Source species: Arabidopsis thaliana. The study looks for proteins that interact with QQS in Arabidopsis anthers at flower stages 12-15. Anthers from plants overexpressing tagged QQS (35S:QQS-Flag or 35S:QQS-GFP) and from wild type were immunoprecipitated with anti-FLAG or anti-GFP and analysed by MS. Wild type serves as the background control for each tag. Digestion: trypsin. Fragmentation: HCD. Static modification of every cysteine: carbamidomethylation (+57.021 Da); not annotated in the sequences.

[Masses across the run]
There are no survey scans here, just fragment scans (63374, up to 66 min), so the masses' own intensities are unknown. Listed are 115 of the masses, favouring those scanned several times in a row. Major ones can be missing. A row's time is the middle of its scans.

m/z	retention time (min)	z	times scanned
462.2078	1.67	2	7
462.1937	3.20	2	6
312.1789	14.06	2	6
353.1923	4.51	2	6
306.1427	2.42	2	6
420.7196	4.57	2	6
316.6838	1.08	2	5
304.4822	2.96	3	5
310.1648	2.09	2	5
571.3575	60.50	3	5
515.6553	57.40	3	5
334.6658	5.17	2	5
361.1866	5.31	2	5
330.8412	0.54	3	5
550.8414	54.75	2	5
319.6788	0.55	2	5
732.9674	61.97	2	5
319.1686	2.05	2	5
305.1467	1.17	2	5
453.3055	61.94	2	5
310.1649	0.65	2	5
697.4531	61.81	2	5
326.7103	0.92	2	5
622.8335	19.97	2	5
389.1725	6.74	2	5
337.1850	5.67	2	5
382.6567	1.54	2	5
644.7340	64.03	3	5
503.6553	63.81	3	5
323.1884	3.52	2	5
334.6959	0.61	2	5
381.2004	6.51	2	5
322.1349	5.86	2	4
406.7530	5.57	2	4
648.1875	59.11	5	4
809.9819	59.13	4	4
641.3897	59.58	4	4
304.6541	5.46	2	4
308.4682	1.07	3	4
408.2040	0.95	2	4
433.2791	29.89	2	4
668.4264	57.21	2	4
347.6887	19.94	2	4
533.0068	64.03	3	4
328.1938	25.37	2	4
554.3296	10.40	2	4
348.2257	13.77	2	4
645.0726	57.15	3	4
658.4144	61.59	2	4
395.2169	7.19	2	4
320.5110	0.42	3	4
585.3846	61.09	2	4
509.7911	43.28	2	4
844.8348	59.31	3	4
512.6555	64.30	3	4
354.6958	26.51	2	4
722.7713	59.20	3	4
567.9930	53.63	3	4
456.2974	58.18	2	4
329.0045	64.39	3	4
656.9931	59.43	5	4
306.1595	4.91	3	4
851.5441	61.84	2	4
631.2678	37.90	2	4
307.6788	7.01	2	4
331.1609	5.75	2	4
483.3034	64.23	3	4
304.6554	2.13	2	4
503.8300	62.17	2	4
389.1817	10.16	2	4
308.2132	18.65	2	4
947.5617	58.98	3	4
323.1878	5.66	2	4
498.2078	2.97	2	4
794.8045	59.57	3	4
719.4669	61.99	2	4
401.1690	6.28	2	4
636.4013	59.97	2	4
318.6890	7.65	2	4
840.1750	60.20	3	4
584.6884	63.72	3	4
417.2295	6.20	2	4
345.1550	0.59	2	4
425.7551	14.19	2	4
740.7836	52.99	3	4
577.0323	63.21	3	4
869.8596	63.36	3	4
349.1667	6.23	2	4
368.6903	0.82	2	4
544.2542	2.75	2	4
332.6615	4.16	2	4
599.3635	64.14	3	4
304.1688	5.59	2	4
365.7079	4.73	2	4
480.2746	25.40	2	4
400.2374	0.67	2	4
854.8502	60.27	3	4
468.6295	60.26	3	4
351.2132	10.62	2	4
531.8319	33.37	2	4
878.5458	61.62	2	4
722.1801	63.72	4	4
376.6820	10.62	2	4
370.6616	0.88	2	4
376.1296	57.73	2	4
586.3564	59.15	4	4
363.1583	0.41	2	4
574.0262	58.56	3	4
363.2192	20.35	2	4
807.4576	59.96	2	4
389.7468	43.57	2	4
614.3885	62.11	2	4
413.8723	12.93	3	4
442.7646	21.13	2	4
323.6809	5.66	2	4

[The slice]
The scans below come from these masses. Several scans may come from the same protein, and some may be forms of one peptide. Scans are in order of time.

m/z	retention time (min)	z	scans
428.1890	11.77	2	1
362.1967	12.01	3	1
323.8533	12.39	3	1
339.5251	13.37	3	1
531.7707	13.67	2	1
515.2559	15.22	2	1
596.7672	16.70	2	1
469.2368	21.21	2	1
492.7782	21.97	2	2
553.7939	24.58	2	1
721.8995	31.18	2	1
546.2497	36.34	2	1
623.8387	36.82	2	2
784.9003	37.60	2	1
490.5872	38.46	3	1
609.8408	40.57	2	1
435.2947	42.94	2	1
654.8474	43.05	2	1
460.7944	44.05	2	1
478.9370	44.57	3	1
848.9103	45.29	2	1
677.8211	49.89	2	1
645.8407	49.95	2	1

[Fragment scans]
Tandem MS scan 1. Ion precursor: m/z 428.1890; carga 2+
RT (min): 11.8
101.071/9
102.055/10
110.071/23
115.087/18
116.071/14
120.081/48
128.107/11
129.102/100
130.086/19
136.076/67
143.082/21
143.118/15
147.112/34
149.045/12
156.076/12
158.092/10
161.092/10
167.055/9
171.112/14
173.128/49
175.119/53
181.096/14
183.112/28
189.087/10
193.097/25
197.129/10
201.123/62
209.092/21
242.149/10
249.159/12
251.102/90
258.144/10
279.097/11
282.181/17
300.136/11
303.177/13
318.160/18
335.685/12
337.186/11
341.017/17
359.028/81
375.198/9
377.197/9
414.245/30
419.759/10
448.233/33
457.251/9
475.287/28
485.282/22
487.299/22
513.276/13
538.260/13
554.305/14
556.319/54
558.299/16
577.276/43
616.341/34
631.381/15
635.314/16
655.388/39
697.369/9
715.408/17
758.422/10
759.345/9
Labelled peaks: y1 +R 175.119 | y3 +MA 377.197 | y4 +A 448.233 | y5 +E 577.276 | b2 +DY 279.097 | y1-NH3 158.092 | a2 251.102 | E immonium 102.055 | Y immonium 136.076
Candidate: DYEAMAR
Probability correct: 0.95
Source protein: Protein ACTIVITY OF BC1 COMPLEX KINASE 3, chloroplastic (ABC1K3, Q9MA15)
Likely also present: VTVAAPAAR (2+), giving b2 201.123 | y4 414.245 | y5 485.282 | y6 556.319 | y7 655.388

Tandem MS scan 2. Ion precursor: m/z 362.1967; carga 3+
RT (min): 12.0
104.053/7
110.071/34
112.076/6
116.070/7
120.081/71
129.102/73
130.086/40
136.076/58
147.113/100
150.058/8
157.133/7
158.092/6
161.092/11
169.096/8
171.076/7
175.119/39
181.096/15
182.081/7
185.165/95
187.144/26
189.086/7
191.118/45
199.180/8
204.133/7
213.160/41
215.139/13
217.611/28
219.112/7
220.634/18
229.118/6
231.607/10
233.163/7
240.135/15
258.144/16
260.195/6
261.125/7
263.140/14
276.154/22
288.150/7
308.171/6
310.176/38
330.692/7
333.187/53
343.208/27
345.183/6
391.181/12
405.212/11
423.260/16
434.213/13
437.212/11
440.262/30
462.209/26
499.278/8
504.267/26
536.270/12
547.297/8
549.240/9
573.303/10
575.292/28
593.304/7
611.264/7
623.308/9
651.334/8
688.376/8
Labelled peaks: y1 +Y 182.081 | y3 +KL 423.260 | b2 +TL 215.139 | b4 +SC 462.209 | b5 +L 575.292 | a2 187.144 | Y immonium 136.076
Candidate: TLSCLSKLY
Probability correct: 0.45
Also possible: SFKFGIEEK - 0.05
More than one sequence is compatible with the scan.
Source protein: Conserved oligomeric Golgi complex subunit 3 (COG3, F4HQ84), if the peptide is right

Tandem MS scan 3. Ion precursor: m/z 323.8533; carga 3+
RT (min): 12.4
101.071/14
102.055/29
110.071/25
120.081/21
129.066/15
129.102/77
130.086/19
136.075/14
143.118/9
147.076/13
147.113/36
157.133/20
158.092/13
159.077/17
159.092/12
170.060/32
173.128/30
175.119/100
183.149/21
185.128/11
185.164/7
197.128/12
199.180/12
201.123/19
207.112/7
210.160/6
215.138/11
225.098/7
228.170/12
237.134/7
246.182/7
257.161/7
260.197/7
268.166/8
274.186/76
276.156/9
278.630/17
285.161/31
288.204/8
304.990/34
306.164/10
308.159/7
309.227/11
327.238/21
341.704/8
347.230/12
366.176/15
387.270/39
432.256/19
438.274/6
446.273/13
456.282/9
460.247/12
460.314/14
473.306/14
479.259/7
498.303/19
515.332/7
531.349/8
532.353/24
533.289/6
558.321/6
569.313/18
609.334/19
Labelled peaks: y1 +R 175.119 | y4 +AVS 432.256 | y5 +H 569.313 | y5 2+ 285.161 | y6 2+ +L 341.704 | b2 +SI 201.123 | b6 609.334 | y1-NH3 158.092 | y5-H2O 2+ 276.156 | a2 173.128 | H immonium 110.071
Candidate: SISLHAVSR
Probability correct: 0.98
Source protein: Chloride conductance regulatory protein ICln (At5g62290, Q9LVA7)

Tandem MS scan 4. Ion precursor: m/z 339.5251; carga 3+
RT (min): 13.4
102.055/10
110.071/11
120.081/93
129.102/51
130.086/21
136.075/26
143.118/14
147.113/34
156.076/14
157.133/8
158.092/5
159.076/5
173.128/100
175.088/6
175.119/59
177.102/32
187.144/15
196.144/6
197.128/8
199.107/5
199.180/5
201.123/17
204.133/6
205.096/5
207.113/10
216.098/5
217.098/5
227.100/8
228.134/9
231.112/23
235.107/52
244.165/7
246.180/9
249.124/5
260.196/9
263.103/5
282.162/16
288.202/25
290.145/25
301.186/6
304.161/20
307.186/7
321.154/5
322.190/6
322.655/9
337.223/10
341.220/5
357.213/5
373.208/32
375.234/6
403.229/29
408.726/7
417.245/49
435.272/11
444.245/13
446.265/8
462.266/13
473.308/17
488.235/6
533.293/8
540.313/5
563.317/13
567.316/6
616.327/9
Labelled peaks: y1 +K 147.113 | y3 +PE 373.208 | y4 +D 488.235 | y5 +K 616.327 | y7 2+ +SL 408.726 | b2 +SL 201.123 | y1-H2O 129.102 | y1-NH3 130.086 | a2 173.128 | LKD internal 357.213 | SLKD internal 444.245 | E immonium 102.055
Candidate: SLSLKDPEK
Probability correct: 0.99
Source protein: Probable ubiquitin conjugation factor E4 (PUB1, Q9LF41)

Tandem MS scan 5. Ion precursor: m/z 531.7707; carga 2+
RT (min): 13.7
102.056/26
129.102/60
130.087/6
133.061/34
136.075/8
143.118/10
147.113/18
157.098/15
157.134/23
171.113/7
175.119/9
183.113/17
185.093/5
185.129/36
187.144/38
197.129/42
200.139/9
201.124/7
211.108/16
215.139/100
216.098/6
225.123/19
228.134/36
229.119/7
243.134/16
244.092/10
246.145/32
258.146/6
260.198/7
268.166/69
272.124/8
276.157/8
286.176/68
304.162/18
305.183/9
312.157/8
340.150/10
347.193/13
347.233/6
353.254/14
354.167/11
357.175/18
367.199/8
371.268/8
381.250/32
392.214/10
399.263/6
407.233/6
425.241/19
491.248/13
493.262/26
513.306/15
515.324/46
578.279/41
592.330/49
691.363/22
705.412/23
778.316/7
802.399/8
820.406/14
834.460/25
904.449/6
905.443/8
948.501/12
Labelled peaks: y1 +K 147.113 | y2 +E 276.157 | y4 +SQ 491.248 | y5 +S 578.279 | y6 +L 691.363 | y7 +E 820.406 | b2 +EL 243.134 | y1-H2O 129.102 | y1-NH3 130.087 | y2-H2O 258.146 | y7-H2O 802.399 | b2-H2O 225.123 | b3-H2O 354.167 | a1 102.056 | a2 215.139
Candidate: ELELSSQEK
Probability correct: 0.99
Source protein: Probable ubiquitin conjugation factor E4 (PUB1, Q9LF41)
Likely also present: LNEIVTSGTK (2+), giving b2 228.134 | y3 305.183 | b3 357.175 | y4 392.214 | y5 493.262 | y6 592.330 | y7 705.412 | y8 834.460 | y9 948.501

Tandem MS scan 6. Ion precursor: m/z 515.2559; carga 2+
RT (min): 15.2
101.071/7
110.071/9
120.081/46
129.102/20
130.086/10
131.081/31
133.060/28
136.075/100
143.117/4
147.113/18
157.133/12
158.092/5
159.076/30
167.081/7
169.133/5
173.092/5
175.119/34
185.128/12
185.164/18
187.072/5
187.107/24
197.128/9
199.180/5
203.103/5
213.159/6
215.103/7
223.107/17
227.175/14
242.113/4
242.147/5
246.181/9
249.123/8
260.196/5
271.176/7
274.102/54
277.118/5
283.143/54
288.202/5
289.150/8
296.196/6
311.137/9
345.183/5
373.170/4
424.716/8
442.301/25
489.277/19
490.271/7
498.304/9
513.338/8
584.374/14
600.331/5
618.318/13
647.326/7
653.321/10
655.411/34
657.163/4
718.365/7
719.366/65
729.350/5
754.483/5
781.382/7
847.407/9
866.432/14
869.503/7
Labelled peaks: y1 +R 175.119 | y4 +SQV 489.277 | y5 +E 618.318 | y6 +T 719.366 | y7 +F 866.432 | b2 +YF 311.137 | y1-NH3 158.092 | y7-H2O 2+ 424.716 | a2 283.143 | Q immonium 101.071 | F immonium 120.081 | Y immonium 136.075
Candidate: YFTESQVR
Probability correct: 0.99
Source protein: Splicing factor U2af large subunit A (U2AF65A, O23212)

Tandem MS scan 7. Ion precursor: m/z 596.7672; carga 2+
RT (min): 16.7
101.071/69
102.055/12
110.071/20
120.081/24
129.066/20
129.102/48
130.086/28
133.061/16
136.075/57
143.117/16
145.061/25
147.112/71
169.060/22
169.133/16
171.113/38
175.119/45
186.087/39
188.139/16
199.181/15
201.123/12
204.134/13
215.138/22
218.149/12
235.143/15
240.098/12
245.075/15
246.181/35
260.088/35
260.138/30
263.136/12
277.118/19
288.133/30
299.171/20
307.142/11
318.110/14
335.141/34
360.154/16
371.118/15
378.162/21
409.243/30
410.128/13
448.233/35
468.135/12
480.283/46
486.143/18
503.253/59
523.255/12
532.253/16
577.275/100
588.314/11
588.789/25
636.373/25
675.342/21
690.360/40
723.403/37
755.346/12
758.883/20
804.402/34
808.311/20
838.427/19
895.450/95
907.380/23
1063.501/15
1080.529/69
Labelled peaks: y1 +R 175.119 | y3 +LC 448.233 | y4 +E 577.275 | y5 +I 690.360 | y6 +N 804.402 | b2 +SG 145.061 | b3 +D 260.088 | b4-H2O 371.118 | b5-NH3 486.143 | E immonium 102.055
Candidate: SGDENIELCR
Probability correct: 0.99
Source protein: SEC12-like protein 1 (PHF1, Q8GYE0)

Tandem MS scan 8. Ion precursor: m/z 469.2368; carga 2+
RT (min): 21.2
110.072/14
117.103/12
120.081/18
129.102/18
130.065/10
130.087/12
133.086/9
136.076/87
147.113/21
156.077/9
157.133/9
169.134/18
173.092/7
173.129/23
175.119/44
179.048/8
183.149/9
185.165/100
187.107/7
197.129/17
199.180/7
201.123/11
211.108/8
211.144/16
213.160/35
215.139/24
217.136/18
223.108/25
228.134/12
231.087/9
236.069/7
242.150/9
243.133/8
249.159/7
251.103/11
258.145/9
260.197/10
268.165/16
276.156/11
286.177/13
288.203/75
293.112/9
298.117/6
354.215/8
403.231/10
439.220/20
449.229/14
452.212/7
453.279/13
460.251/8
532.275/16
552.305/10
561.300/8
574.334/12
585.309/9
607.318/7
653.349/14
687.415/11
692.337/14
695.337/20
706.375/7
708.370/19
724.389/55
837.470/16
Labelled peaks: y1 +R 175.119 | y2 +L 288.203 | y3 +D 403.231 | y4 +E 532.275 | y5 +Y 695.337 | b2 +EL 243.133 | a2 215.139 | Y immonium 136.076
Candidate: ELYEDLR
Probability correct: 0.85
Source protein: Probable ubiquitin conjugation factor E4 (PUB1, Q9LF41)

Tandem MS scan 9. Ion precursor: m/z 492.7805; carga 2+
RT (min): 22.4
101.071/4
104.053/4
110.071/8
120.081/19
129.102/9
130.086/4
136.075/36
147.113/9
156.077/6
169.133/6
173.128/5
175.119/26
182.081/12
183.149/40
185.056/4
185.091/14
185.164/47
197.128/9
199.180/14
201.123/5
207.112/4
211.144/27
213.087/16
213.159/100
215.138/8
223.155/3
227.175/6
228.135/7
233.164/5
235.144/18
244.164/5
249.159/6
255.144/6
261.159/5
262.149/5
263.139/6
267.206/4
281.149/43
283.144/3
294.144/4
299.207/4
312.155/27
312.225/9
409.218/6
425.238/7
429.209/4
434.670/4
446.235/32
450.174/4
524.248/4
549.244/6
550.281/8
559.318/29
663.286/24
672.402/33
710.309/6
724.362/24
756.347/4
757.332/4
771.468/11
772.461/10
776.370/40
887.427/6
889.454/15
Labelled peaks: y1 +R 175.119 | y2 +S 262.149 | y4 +PS 446.235 | y5 +L 559.318 | y6 +I 672.402 | y7 +V 771.468 | b2 +DP 213.087 | b3 +V 312.155 | b4 +I 425.238 | y4-NH3 429.209 | b3-H2O 294.144 | a2 185.091
Candidate: DPVILPSSR as its M+1 isotope
Probability correct: 0.99
Source protein: Probable ubiquitin conjugation factor E4 (PUB1, Q9LF41)

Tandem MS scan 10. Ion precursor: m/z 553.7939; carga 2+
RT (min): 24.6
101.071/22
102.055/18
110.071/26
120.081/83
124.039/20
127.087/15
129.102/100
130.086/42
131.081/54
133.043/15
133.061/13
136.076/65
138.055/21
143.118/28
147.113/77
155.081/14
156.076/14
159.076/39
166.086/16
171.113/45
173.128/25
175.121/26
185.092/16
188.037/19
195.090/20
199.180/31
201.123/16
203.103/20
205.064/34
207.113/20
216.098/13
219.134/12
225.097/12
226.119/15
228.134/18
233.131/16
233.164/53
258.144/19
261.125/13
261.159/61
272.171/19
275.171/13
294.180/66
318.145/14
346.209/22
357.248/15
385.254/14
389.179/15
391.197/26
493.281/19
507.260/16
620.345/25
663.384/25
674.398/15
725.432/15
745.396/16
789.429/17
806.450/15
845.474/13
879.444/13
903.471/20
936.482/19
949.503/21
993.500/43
Labelled peaks: y1 +K 147.113 | y2 +Q 275.171 | y3 +A 346.209 | y4 +F 493.281 | y6 +GL 663.384 | y9 +GSE 936.482 | y10 +G 993.500 | b2 +LG 171.113 | b3 +G 228.134 | y1-H2O 129.102 | y1-NH3 130.086 | y2-NH3 258.144 | a2 143.118 | Q immonium 101.071 | E immonium 102.055 | F immonium 120.081
Candidate: LGGSEGLFAQK
Probability correct: 0.99
Source protein: Pyrophosphate--fructose 6-phosphate 1-phosphotransferase subunit alpha 1 (PFP-ALPHA1, Q9SYP2) (or a close relative)

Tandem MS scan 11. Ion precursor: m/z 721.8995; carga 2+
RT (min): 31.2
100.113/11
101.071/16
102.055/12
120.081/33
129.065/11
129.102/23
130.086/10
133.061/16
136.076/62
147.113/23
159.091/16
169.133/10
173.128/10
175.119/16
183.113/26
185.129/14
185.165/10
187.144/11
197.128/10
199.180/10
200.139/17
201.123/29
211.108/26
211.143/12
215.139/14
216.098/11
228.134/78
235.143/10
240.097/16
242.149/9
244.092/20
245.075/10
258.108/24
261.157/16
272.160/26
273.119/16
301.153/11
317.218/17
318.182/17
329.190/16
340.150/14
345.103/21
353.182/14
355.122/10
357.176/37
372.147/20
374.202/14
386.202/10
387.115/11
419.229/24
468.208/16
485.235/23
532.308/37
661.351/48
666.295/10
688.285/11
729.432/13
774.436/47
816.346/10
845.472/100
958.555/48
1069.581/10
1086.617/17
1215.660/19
Labelled peaks: y1 +K 147.113 | y3 +GL 317.218 | y5 +SQ 532.308 | y6 +E 661.351 | y7 +I 774.436 | y8 +A 845.472 | y9 +L 958.555 | y10 +Q 1086.617 | y11 +E 1215.660 | b2 +LN 228.134 | b3 +E 357.176 | b4 +Q 485.235 | y1-H2O 129.102 | y1-NH3 130.086 | y10-NH3 1069.581 | b2-NH3 211.108 | b3-NH3 340.150 | b4-NH3 468.208 | a2 200.139 | LA internal 185.129 | SQ internal 216.098 | EQ-H2O internal 240.097 | QL internal 242.149 | NE internal 244.092 | EQ internal 258.108 | SQG internal 273.119 | SQGL internal 386.202 | Q immonium 101.071 | E immonium 102.055
Candidate: LNEQLAIESQGLK
Probability correct: 0.99
Source protein: Protein ACTIVITY OF BC1 COMPLEX KINASE 3, chloroplastic (ABC1K3, Q9MA15)

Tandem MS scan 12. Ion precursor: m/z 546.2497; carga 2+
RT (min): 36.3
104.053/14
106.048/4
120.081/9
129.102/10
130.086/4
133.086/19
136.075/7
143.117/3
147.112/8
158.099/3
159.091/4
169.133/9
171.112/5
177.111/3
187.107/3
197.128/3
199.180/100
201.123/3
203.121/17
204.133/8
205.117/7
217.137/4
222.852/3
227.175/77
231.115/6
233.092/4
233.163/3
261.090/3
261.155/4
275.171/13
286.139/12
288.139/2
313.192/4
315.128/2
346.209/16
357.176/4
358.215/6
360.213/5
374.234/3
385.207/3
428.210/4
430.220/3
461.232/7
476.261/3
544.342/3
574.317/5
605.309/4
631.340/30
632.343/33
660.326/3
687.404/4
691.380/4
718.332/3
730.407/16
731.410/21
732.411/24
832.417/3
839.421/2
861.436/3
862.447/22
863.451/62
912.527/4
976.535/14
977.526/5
Labelled peaks: none
Candidate: no confident match

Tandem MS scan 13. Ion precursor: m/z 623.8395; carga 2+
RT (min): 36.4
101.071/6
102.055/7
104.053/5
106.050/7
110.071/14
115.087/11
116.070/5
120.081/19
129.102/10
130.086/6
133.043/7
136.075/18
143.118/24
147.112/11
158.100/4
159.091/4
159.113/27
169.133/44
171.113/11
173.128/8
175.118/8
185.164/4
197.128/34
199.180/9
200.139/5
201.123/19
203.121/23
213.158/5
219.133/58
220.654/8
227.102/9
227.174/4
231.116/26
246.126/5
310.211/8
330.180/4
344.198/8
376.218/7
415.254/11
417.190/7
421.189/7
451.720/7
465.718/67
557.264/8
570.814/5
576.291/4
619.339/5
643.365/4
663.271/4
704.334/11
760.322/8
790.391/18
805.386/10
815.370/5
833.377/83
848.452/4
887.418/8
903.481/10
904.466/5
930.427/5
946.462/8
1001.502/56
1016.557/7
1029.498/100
Labelled peaks: y1 +K 147.112 | y4 +AAS 376.218 | y8 790.391 | y9 +L 903.481 | y10 +I 1016.557 | b2 +MV 231.116 | b3 +I 344.198 | y1-H2O 129.102 | y1-NH3 130.086 | a2 203.121 | E immonium 102.055 | M immonium 104.053
Candidate: MVILGEEVAASK
Probability correct: 0.70
Also possible: MVLLEESQGLK - 0.10
More than one sequence is compatible with the scan.
Source protein: Pyrophosphate--fructose 6-phosphate 1-phosphotransferase subunit alpha 1 (PFP-ALPHA1, Q9SYP2), if the peptide is right

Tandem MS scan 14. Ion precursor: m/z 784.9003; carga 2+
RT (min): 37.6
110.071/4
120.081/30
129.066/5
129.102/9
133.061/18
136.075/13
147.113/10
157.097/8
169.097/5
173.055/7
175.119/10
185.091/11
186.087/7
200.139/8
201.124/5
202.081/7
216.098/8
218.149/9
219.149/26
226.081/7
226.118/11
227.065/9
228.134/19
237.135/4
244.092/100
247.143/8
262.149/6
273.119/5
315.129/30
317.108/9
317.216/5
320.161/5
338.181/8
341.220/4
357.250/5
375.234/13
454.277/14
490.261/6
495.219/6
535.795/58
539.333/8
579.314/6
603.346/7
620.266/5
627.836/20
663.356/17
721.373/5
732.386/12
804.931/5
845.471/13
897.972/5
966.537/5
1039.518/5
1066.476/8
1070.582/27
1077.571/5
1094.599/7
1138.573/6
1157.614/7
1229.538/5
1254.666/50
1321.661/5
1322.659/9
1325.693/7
Labelled peaks: y1 +R 175.119 | y2 +S 262.149 | y3 +I 375.234 | y4 +D 490.261 | y5 +L 603.346 | y6 +E 732.386 | y7 +L 845.471 | y9 +PQ 1070.582 | y9 2+ 535.795 | y10 +S 1157.614 | y10 2+ 579.314 | y11 +P 1254.666 | y11 2+ 627.836 | y12 +A 1325.693 | y12 2+ 663.356 | b2 +DQ 244.092 | b3 +A 315.129 | b2-H2O 226.081 | b2-NH3 227.065 | a2 216.098 | PS-CO internal 157.097 | AP internal 169.097 | PS internal 185.091 | IS internal 201.124 | PQ internal 226.118
Candidate: DQAPSPQLELDISR
Probability correct: 0.99
Source protein: Probable ubiquitin conjugation factor E4 (PUB1, Q9LF41)

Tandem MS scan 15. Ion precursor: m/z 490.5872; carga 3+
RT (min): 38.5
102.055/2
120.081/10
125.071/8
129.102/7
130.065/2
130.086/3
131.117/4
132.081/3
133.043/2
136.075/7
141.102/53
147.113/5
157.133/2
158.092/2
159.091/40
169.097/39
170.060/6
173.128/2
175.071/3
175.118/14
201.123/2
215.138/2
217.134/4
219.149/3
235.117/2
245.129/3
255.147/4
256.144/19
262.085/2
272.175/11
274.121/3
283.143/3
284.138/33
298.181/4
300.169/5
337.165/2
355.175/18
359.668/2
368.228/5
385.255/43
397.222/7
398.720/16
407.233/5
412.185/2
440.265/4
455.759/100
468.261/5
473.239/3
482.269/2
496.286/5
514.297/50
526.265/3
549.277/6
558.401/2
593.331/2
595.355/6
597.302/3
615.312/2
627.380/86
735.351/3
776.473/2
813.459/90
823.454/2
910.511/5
Labelled peaks: y1 +K 147.113 | y5 595.355 | y5 2+ 298.181 | b2 +LC 274.121 | y1-H2O 129.102 | y1-NH3 130.086 | E immonium 102.055 | F immonium 120.081 | C(cam) immonium 133.043
Candidate: LCEPFLDPHLTK
Probability correct: 0.90
Source protein: Probable ubiquitin conjugation factor E4 (PUB1, Q9LF41)
Likely also present: APWLEPLR (2+), giving b2 169.097 | y1 175.118 | b3 355.175 | y3 385.255 | b4 468.261 | y4 514.297 | b5 597.302 | y5 627.380 | y6 813.459 | y7 910.511

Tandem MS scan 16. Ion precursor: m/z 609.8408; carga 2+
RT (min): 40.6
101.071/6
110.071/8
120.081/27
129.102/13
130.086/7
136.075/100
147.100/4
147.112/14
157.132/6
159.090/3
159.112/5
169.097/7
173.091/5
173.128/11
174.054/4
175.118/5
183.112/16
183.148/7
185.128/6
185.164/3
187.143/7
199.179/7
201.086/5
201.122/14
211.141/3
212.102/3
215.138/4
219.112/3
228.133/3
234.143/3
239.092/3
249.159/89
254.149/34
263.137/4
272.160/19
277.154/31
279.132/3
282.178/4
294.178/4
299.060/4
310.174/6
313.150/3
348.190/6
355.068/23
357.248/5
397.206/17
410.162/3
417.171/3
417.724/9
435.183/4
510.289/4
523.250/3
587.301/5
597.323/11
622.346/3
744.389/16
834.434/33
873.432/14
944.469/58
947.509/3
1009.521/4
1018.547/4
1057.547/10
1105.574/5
Labelled peaks: y1 +K 147.112 | y2 +F 294.178 | y5 +NTL 622.346 | y7 +PD 834.434 | y7 2+ 417.724 | y8 +L 947.509 | y9 +A 1018.547 | y10 +S 1105.574 | b2 +IS 201.122 | b3 +A 272.160 | b6 +LPD 597.323 | y1-H2O 129.102 | y1-NH3 130.086 | y2-NH3 277.154 | b2-H2O 183.112 | b3-H2O 254.149 | a2 173.128 | ALP internal 282.178 | ALPD internal 397.206 | F immonium 120.081
Candidate: ISALPDNTLFK
Probability correct: 0.99
Source protein: Probable ubiquitin conjugation factor E4 (PUB1, Q9LF41)

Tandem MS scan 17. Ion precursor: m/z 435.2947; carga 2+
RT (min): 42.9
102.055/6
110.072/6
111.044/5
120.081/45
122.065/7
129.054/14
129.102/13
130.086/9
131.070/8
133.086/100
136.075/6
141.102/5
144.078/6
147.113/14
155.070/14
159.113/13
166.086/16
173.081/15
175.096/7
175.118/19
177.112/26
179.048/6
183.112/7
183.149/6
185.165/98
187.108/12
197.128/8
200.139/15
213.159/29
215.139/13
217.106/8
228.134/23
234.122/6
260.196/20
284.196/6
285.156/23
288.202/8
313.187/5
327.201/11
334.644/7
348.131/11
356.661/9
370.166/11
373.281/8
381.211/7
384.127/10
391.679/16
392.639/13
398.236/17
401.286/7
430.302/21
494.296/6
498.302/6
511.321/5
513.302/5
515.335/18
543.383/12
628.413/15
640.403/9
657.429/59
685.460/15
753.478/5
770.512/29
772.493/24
Labelled peaks: y1 +K 147.113 | y2 +L 260.196 | y3 +L 373.281 | y4 +G 430.302 | y5 +L 543.383 | y6 +N 657.429 | y7 +L 770.512 | b2 +VL 213.159 | b3 +N 327.201 | y1-H2O 129.102 | y1-NH3 130.086 | y6-NH3 640.403 | y7-NH3 753.478 | a2 185.165 | LGL internal 284.196 | NLG internal 285.156 | LNLG internal 398.236
Candidate: VLNLGLLK
Probability correct: 0.99
Source protein: Probable ubiquitin conjugation factor E4 (PUB1, Q9LF41)

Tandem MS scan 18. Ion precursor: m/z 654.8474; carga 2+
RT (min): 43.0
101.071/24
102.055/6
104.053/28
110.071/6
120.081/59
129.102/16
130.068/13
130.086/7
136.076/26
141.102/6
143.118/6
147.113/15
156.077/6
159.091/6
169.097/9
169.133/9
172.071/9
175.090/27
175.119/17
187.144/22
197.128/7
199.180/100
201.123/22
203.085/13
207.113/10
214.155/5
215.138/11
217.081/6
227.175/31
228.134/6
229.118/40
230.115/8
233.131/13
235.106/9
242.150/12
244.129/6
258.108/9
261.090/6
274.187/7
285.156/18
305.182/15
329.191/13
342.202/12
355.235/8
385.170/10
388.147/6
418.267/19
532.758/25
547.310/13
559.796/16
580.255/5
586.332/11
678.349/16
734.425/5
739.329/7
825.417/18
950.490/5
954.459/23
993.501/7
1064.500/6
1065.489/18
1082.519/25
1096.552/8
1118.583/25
Labelled peaks: y1 +K 147.113 | y3 +GT 305.182 | y4 +L 418.267 | y5 +E 547.310 | y6 +M 678.349 | y7 +F 825.417 | y8 +E 954.459 | y9 +Q 1082.519 | b2 +II 227.175 | b3 +Q 355.235 | y1-H2O 129.102 | y1-NH3 130.086 | y9-H2O 1064.500 | y9-NH3 1065.489 | y9-H2O 2+ 532.758 | a2 199.180 | IQ-CO internal 214.155 | QE-CO internal 230.115 | IQ internal 242.150 | QE internal 258.108 | ME internal 261.090 | Q immonium 101.071 | E immonium 102.055 | M immonium 104.053 | F immonium 120.081
Candidate: IIQEFMELGTK
Probability correct: 0.99
Source protein: Probable ubiquitin conjugation factor E4 (PUB1, Q9LF41)

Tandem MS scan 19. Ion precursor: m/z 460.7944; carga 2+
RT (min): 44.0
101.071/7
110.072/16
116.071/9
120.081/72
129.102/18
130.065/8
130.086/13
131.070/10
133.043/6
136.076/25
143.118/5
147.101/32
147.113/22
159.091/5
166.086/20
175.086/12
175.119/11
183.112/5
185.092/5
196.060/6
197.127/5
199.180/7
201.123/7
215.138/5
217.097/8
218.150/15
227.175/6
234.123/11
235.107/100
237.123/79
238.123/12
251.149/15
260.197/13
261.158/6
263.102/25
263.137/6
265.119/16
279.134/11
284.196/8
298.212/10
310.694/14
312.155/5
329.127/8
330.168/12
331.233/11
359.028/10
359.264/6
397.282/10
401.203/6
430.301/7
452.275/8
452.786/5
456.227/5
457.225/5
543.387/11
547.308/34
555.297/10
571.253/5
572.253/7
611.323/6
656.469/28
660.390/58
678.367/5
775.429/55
Labelled peaks: y1 +K 147.113 | y2 +L 260.197 | y3 +V 359.264 | y4 +A 430.301 | y5 +L 543.387 | y6 +I 656.469 | b2 +TY 265.119 | y1-H2O 129.102 | y1-NH3 130.086 | a2 237.123 | precursor-NH3 2+ 452.275 | LAV internal 284.196 | ILA internal 298.212 | ILAV internal 397.282 | Y immonium 136.076
Candidate: TYILAVLK
Probability correct: 0.99
Source protein: Conserved oligomeric Golgi complex subunit 3 (COG3, F4HQ84)

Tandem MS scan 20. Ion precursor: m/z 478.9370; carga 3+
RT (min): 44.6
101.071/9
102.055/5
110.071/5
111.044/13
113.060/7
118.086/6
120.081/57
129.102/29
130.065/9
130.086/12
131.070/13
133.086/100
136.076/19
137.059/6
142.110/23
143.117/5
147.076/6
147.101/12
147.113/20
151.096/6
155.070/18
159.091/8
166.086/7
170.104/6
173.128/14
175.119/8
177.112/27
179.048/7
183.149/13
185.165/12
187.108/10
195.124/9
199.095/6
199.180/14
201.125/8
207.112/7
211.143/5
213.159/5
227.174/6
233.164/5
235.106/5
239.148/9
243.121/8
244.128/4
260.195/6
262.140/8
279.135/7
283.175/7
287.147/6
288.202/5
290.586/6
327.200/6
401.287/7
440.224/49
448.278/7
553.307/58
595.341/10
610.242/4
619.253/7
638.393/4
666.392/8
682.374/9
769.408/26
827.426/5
Labelled peaks: y1 +K 147.113 | y2 +I 260.195 | y4 +ST 448.278 | y5 +F 595.341 | y6 +S 682.374 | y7 +S 769.408 | b4 440.224 | b5 +L 553.307 | b6 +L 666.392 | y1-H2O 129.102 | y1-NH3 130.086 | a6 638.393 | F immonium 120.081
Candidate: RPADLLSSFSTIK
Probability correct: 0.99
Source protein: Probable ubiquitin conjugation factor E4 (PUB1, Q9LF41)

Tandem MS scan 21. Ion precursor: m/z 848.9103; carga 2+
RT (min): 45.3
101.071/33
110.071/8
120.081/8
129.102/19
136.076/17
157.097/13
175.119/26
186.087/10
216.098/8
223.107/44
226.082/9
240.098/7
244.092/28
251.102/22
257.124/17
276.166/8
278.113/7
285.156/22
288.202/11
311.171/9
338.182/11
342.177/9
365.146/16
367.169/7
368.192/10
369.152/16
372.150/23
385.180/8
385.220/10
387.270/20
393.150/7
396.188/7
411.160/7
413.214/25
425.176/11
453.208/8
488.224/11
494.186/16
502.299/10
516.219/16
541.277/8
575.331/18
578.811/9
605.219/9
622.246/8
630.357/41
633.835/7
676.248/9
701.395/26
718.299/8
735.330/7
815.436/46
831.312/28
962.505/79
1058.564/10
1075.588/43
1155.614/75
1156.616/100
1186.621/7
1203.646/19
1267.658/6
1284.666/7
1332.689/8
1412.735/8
Labelled peaks: y1 +R 175.119 | y2 +L 288.202 | y3 +V 387.270 | y4 +D 502.299 | y6 +GA 630.357 | y7 +A 701.395 | y8 +N 815.436 | y9 +F 962.505 | y10 +L 1075.588 | y11 +Q 1203.646 | y12 +E 1332.689 | b2 +SY 251.102 | b3 +N 365.146 | b4 +E 494.186 | b5 +Q 622.246 | b6 +L 735.330 | y10-NH3 1058.564 | y11-NH3 1186.621 | b5-NH3 605.219 | b6-NH3 718.299 | a2 223.107 | NA internal 186.087 | NE-CO internal 216.098 | NE-H2O internal 226.082 | NE internal 244.092 | YN internal 278.113 | NEQ internal 372.150 | Q immonium 101.071 | F immonium 120.081 | Y immonium 136.076
Candidate: SYNEQLFNAGADVLR
Probability correct: 0.90
Source protein: Probable ubiquitin conjugation factor E4 (PUB1, Q9LF41)
Likely also present: GVQGAQPGPTLDWITR (2+), giving b2 157.097 | y2 276.166 | b3 285.156 | b4 342.177 | b5 413.214 | y4 575.331 | y10 1155.614

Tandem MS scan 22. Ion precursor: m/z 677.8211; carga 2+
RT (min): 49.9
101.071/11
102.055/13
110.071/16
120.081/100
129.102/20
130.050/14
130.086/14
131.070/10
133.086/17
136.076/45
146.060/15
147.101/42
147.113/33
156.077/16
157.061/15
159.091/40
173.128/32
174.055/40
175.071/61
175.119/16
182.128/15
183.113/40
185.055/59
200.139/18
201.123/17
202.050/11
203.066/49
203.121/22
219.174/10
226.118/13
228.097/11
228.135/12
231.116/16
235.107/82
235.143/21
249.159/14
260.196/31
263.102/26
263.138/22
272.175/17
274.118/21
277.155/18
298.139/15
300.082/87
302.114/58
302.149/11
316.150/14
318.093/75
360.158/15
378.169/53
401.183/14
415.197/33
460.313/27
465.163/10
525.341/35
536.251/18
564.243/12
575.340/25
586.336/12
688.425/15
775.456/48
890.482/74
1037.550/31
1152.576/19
Labelled peaks: y1 +K 147.113 | y2 +L 260.196 | y4 +SI 460.313 | y5 +D 575.340 | y6 +L 688.425 | y7 +S 775.456 | y8 +D 890.482 | y9 +F 1037.550 | y10 +D 1152.576 | b2 +DS 203.066 | b3 +D 318.093 | b4 +F 465.163 | y1-H2O 129.102 | y1-NH3 130.086 | b2-H2O 185.055 | b3-H2O 300.082 | a2 175.071 | SL-CO internal 173.128 | SL-H2O internal 183.113 | SL internal 201.123 | DF-CO internal 235.107 | DF internal 263.102 | DSL-H2O internal 298.139 | DSL internal 316.150 | F immonium 120.081
Candidate: DSDFDSLDSILK
Probability correct: 0.99
Source protein: Probable ubiquitin conjugation factor E4 (PUB1, Q9LF41)

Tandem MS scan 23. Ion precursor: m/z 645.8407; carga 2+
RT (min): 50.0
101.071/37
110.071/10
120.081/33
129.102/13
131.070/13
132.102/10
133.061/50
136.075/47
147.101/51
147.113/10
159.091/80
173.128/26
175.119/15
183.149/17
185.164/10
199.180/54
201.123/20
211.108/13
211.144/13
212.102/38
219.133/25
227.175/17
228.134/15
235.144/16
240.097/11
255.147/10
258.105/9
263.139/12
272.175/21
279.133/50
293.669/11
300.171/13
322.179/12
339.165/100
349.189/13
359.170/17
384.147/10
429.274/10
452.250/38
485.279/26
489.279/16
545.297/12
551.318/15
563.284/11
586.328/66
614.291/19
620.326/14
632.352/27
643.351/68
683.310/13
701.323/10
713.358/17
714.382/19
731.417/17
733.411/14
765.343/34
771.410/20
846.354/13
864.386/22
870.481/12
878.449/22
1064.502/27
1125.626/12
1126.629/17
Labelled peaks: y1 +K 147.113 | y3 +MA 349.189 | y5 +VD 563.284 | y7 +SD 765.343 | y9 +WL 1064.502 | b2 +LI 227.175 | y1-H2O 129.102 | y2-NH3 201.123 | a2 199.180 | W immonium 159.091
Candidate: LIWLSDVDMAK
Probability correct: 0.99
Source protein: Chloride conductance regulatory protein ICln (At5g62290, Q9LVA7)

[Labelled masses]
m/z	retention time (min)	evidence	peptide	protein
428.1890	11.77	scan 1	DYEAMAR	ABC1K3
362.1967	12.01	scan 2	TLSCLSKLY (only a guess)	COG3, if the peptide is right
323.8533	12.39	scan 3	SISLHAVSR	At5g62290
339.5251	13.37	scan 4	SLSLKDPEK	PUB1
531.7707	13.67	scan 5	ELELSSQEK	PUB1
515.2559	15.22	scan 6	YFTESQVR	U2AF65A
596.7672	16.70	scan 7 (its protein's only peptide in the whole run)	SGDENIELCR	PHF1 (rests on one peptide)
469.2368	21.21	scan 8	ELYEDLR	PUB1
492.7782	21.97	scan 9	DPVILPSSR as its M+1 isotope	PUB1
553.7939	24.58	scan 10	LGGSEGLFAQK	PFP-ALPHA1 (or a close relative)
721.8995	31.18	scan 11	LNEQLAIESQGLK	ABC1K3
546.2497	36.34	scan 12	unlabelled	-
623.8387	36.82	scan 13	MVILGEEVAASK (uncertain)	PFP-ALPHA1, if the peptide is right
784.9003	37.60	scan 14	DQAPSPQLELDISR	PUB1
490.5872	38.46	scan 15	LCEPFLDPHLTK	PUB1
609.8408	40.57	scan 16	ISALPDNTLFK	PUB1
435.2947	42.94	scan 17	VLNLGLLK	PUB1
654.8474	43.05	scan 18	IIQEFMELGTK	PUB1
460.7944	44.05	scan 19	TYILAVLK	COG3
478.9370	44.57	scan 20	RPADLLSSFSTIK	PUB1
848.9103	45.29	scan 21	SYNEQLFNAGADVLR	PUB1
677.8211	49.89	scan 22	DSDFDSLDSILK	PUB1
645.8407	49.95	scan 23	LIWLSDVDMAK	At5g62290

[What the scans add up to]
- Scans 1 and 11: 2 peptides of Protein ACTIVITY OF BC1 COMPLEX KINASE 3, chloroplastic (ABC1K3, Q9MA15). These scans cover residues 342-354 and 423-429 of its 711 residues.
- Scans 3 and 23: 2 peptides of Chloride conductance regulatory protein ICln (At5g62290, Q9LVA7). These scans cover residues 58-68 and 76-84 of its 229 residues.
- Scans 4, 5, 8, 9, 14, 15, 16, 17, 18, 20, 21 and 22: 12 peptides of Probable ubiquitin conjugation factor E4 (PUB1, Q9LF41). These scans cover residues 191-209, 271-281, 298-310, 377-388, 480-487, 514-527, 531-539, 845-853, 891-905, 913-923 and 956-964 of its 1038 residues.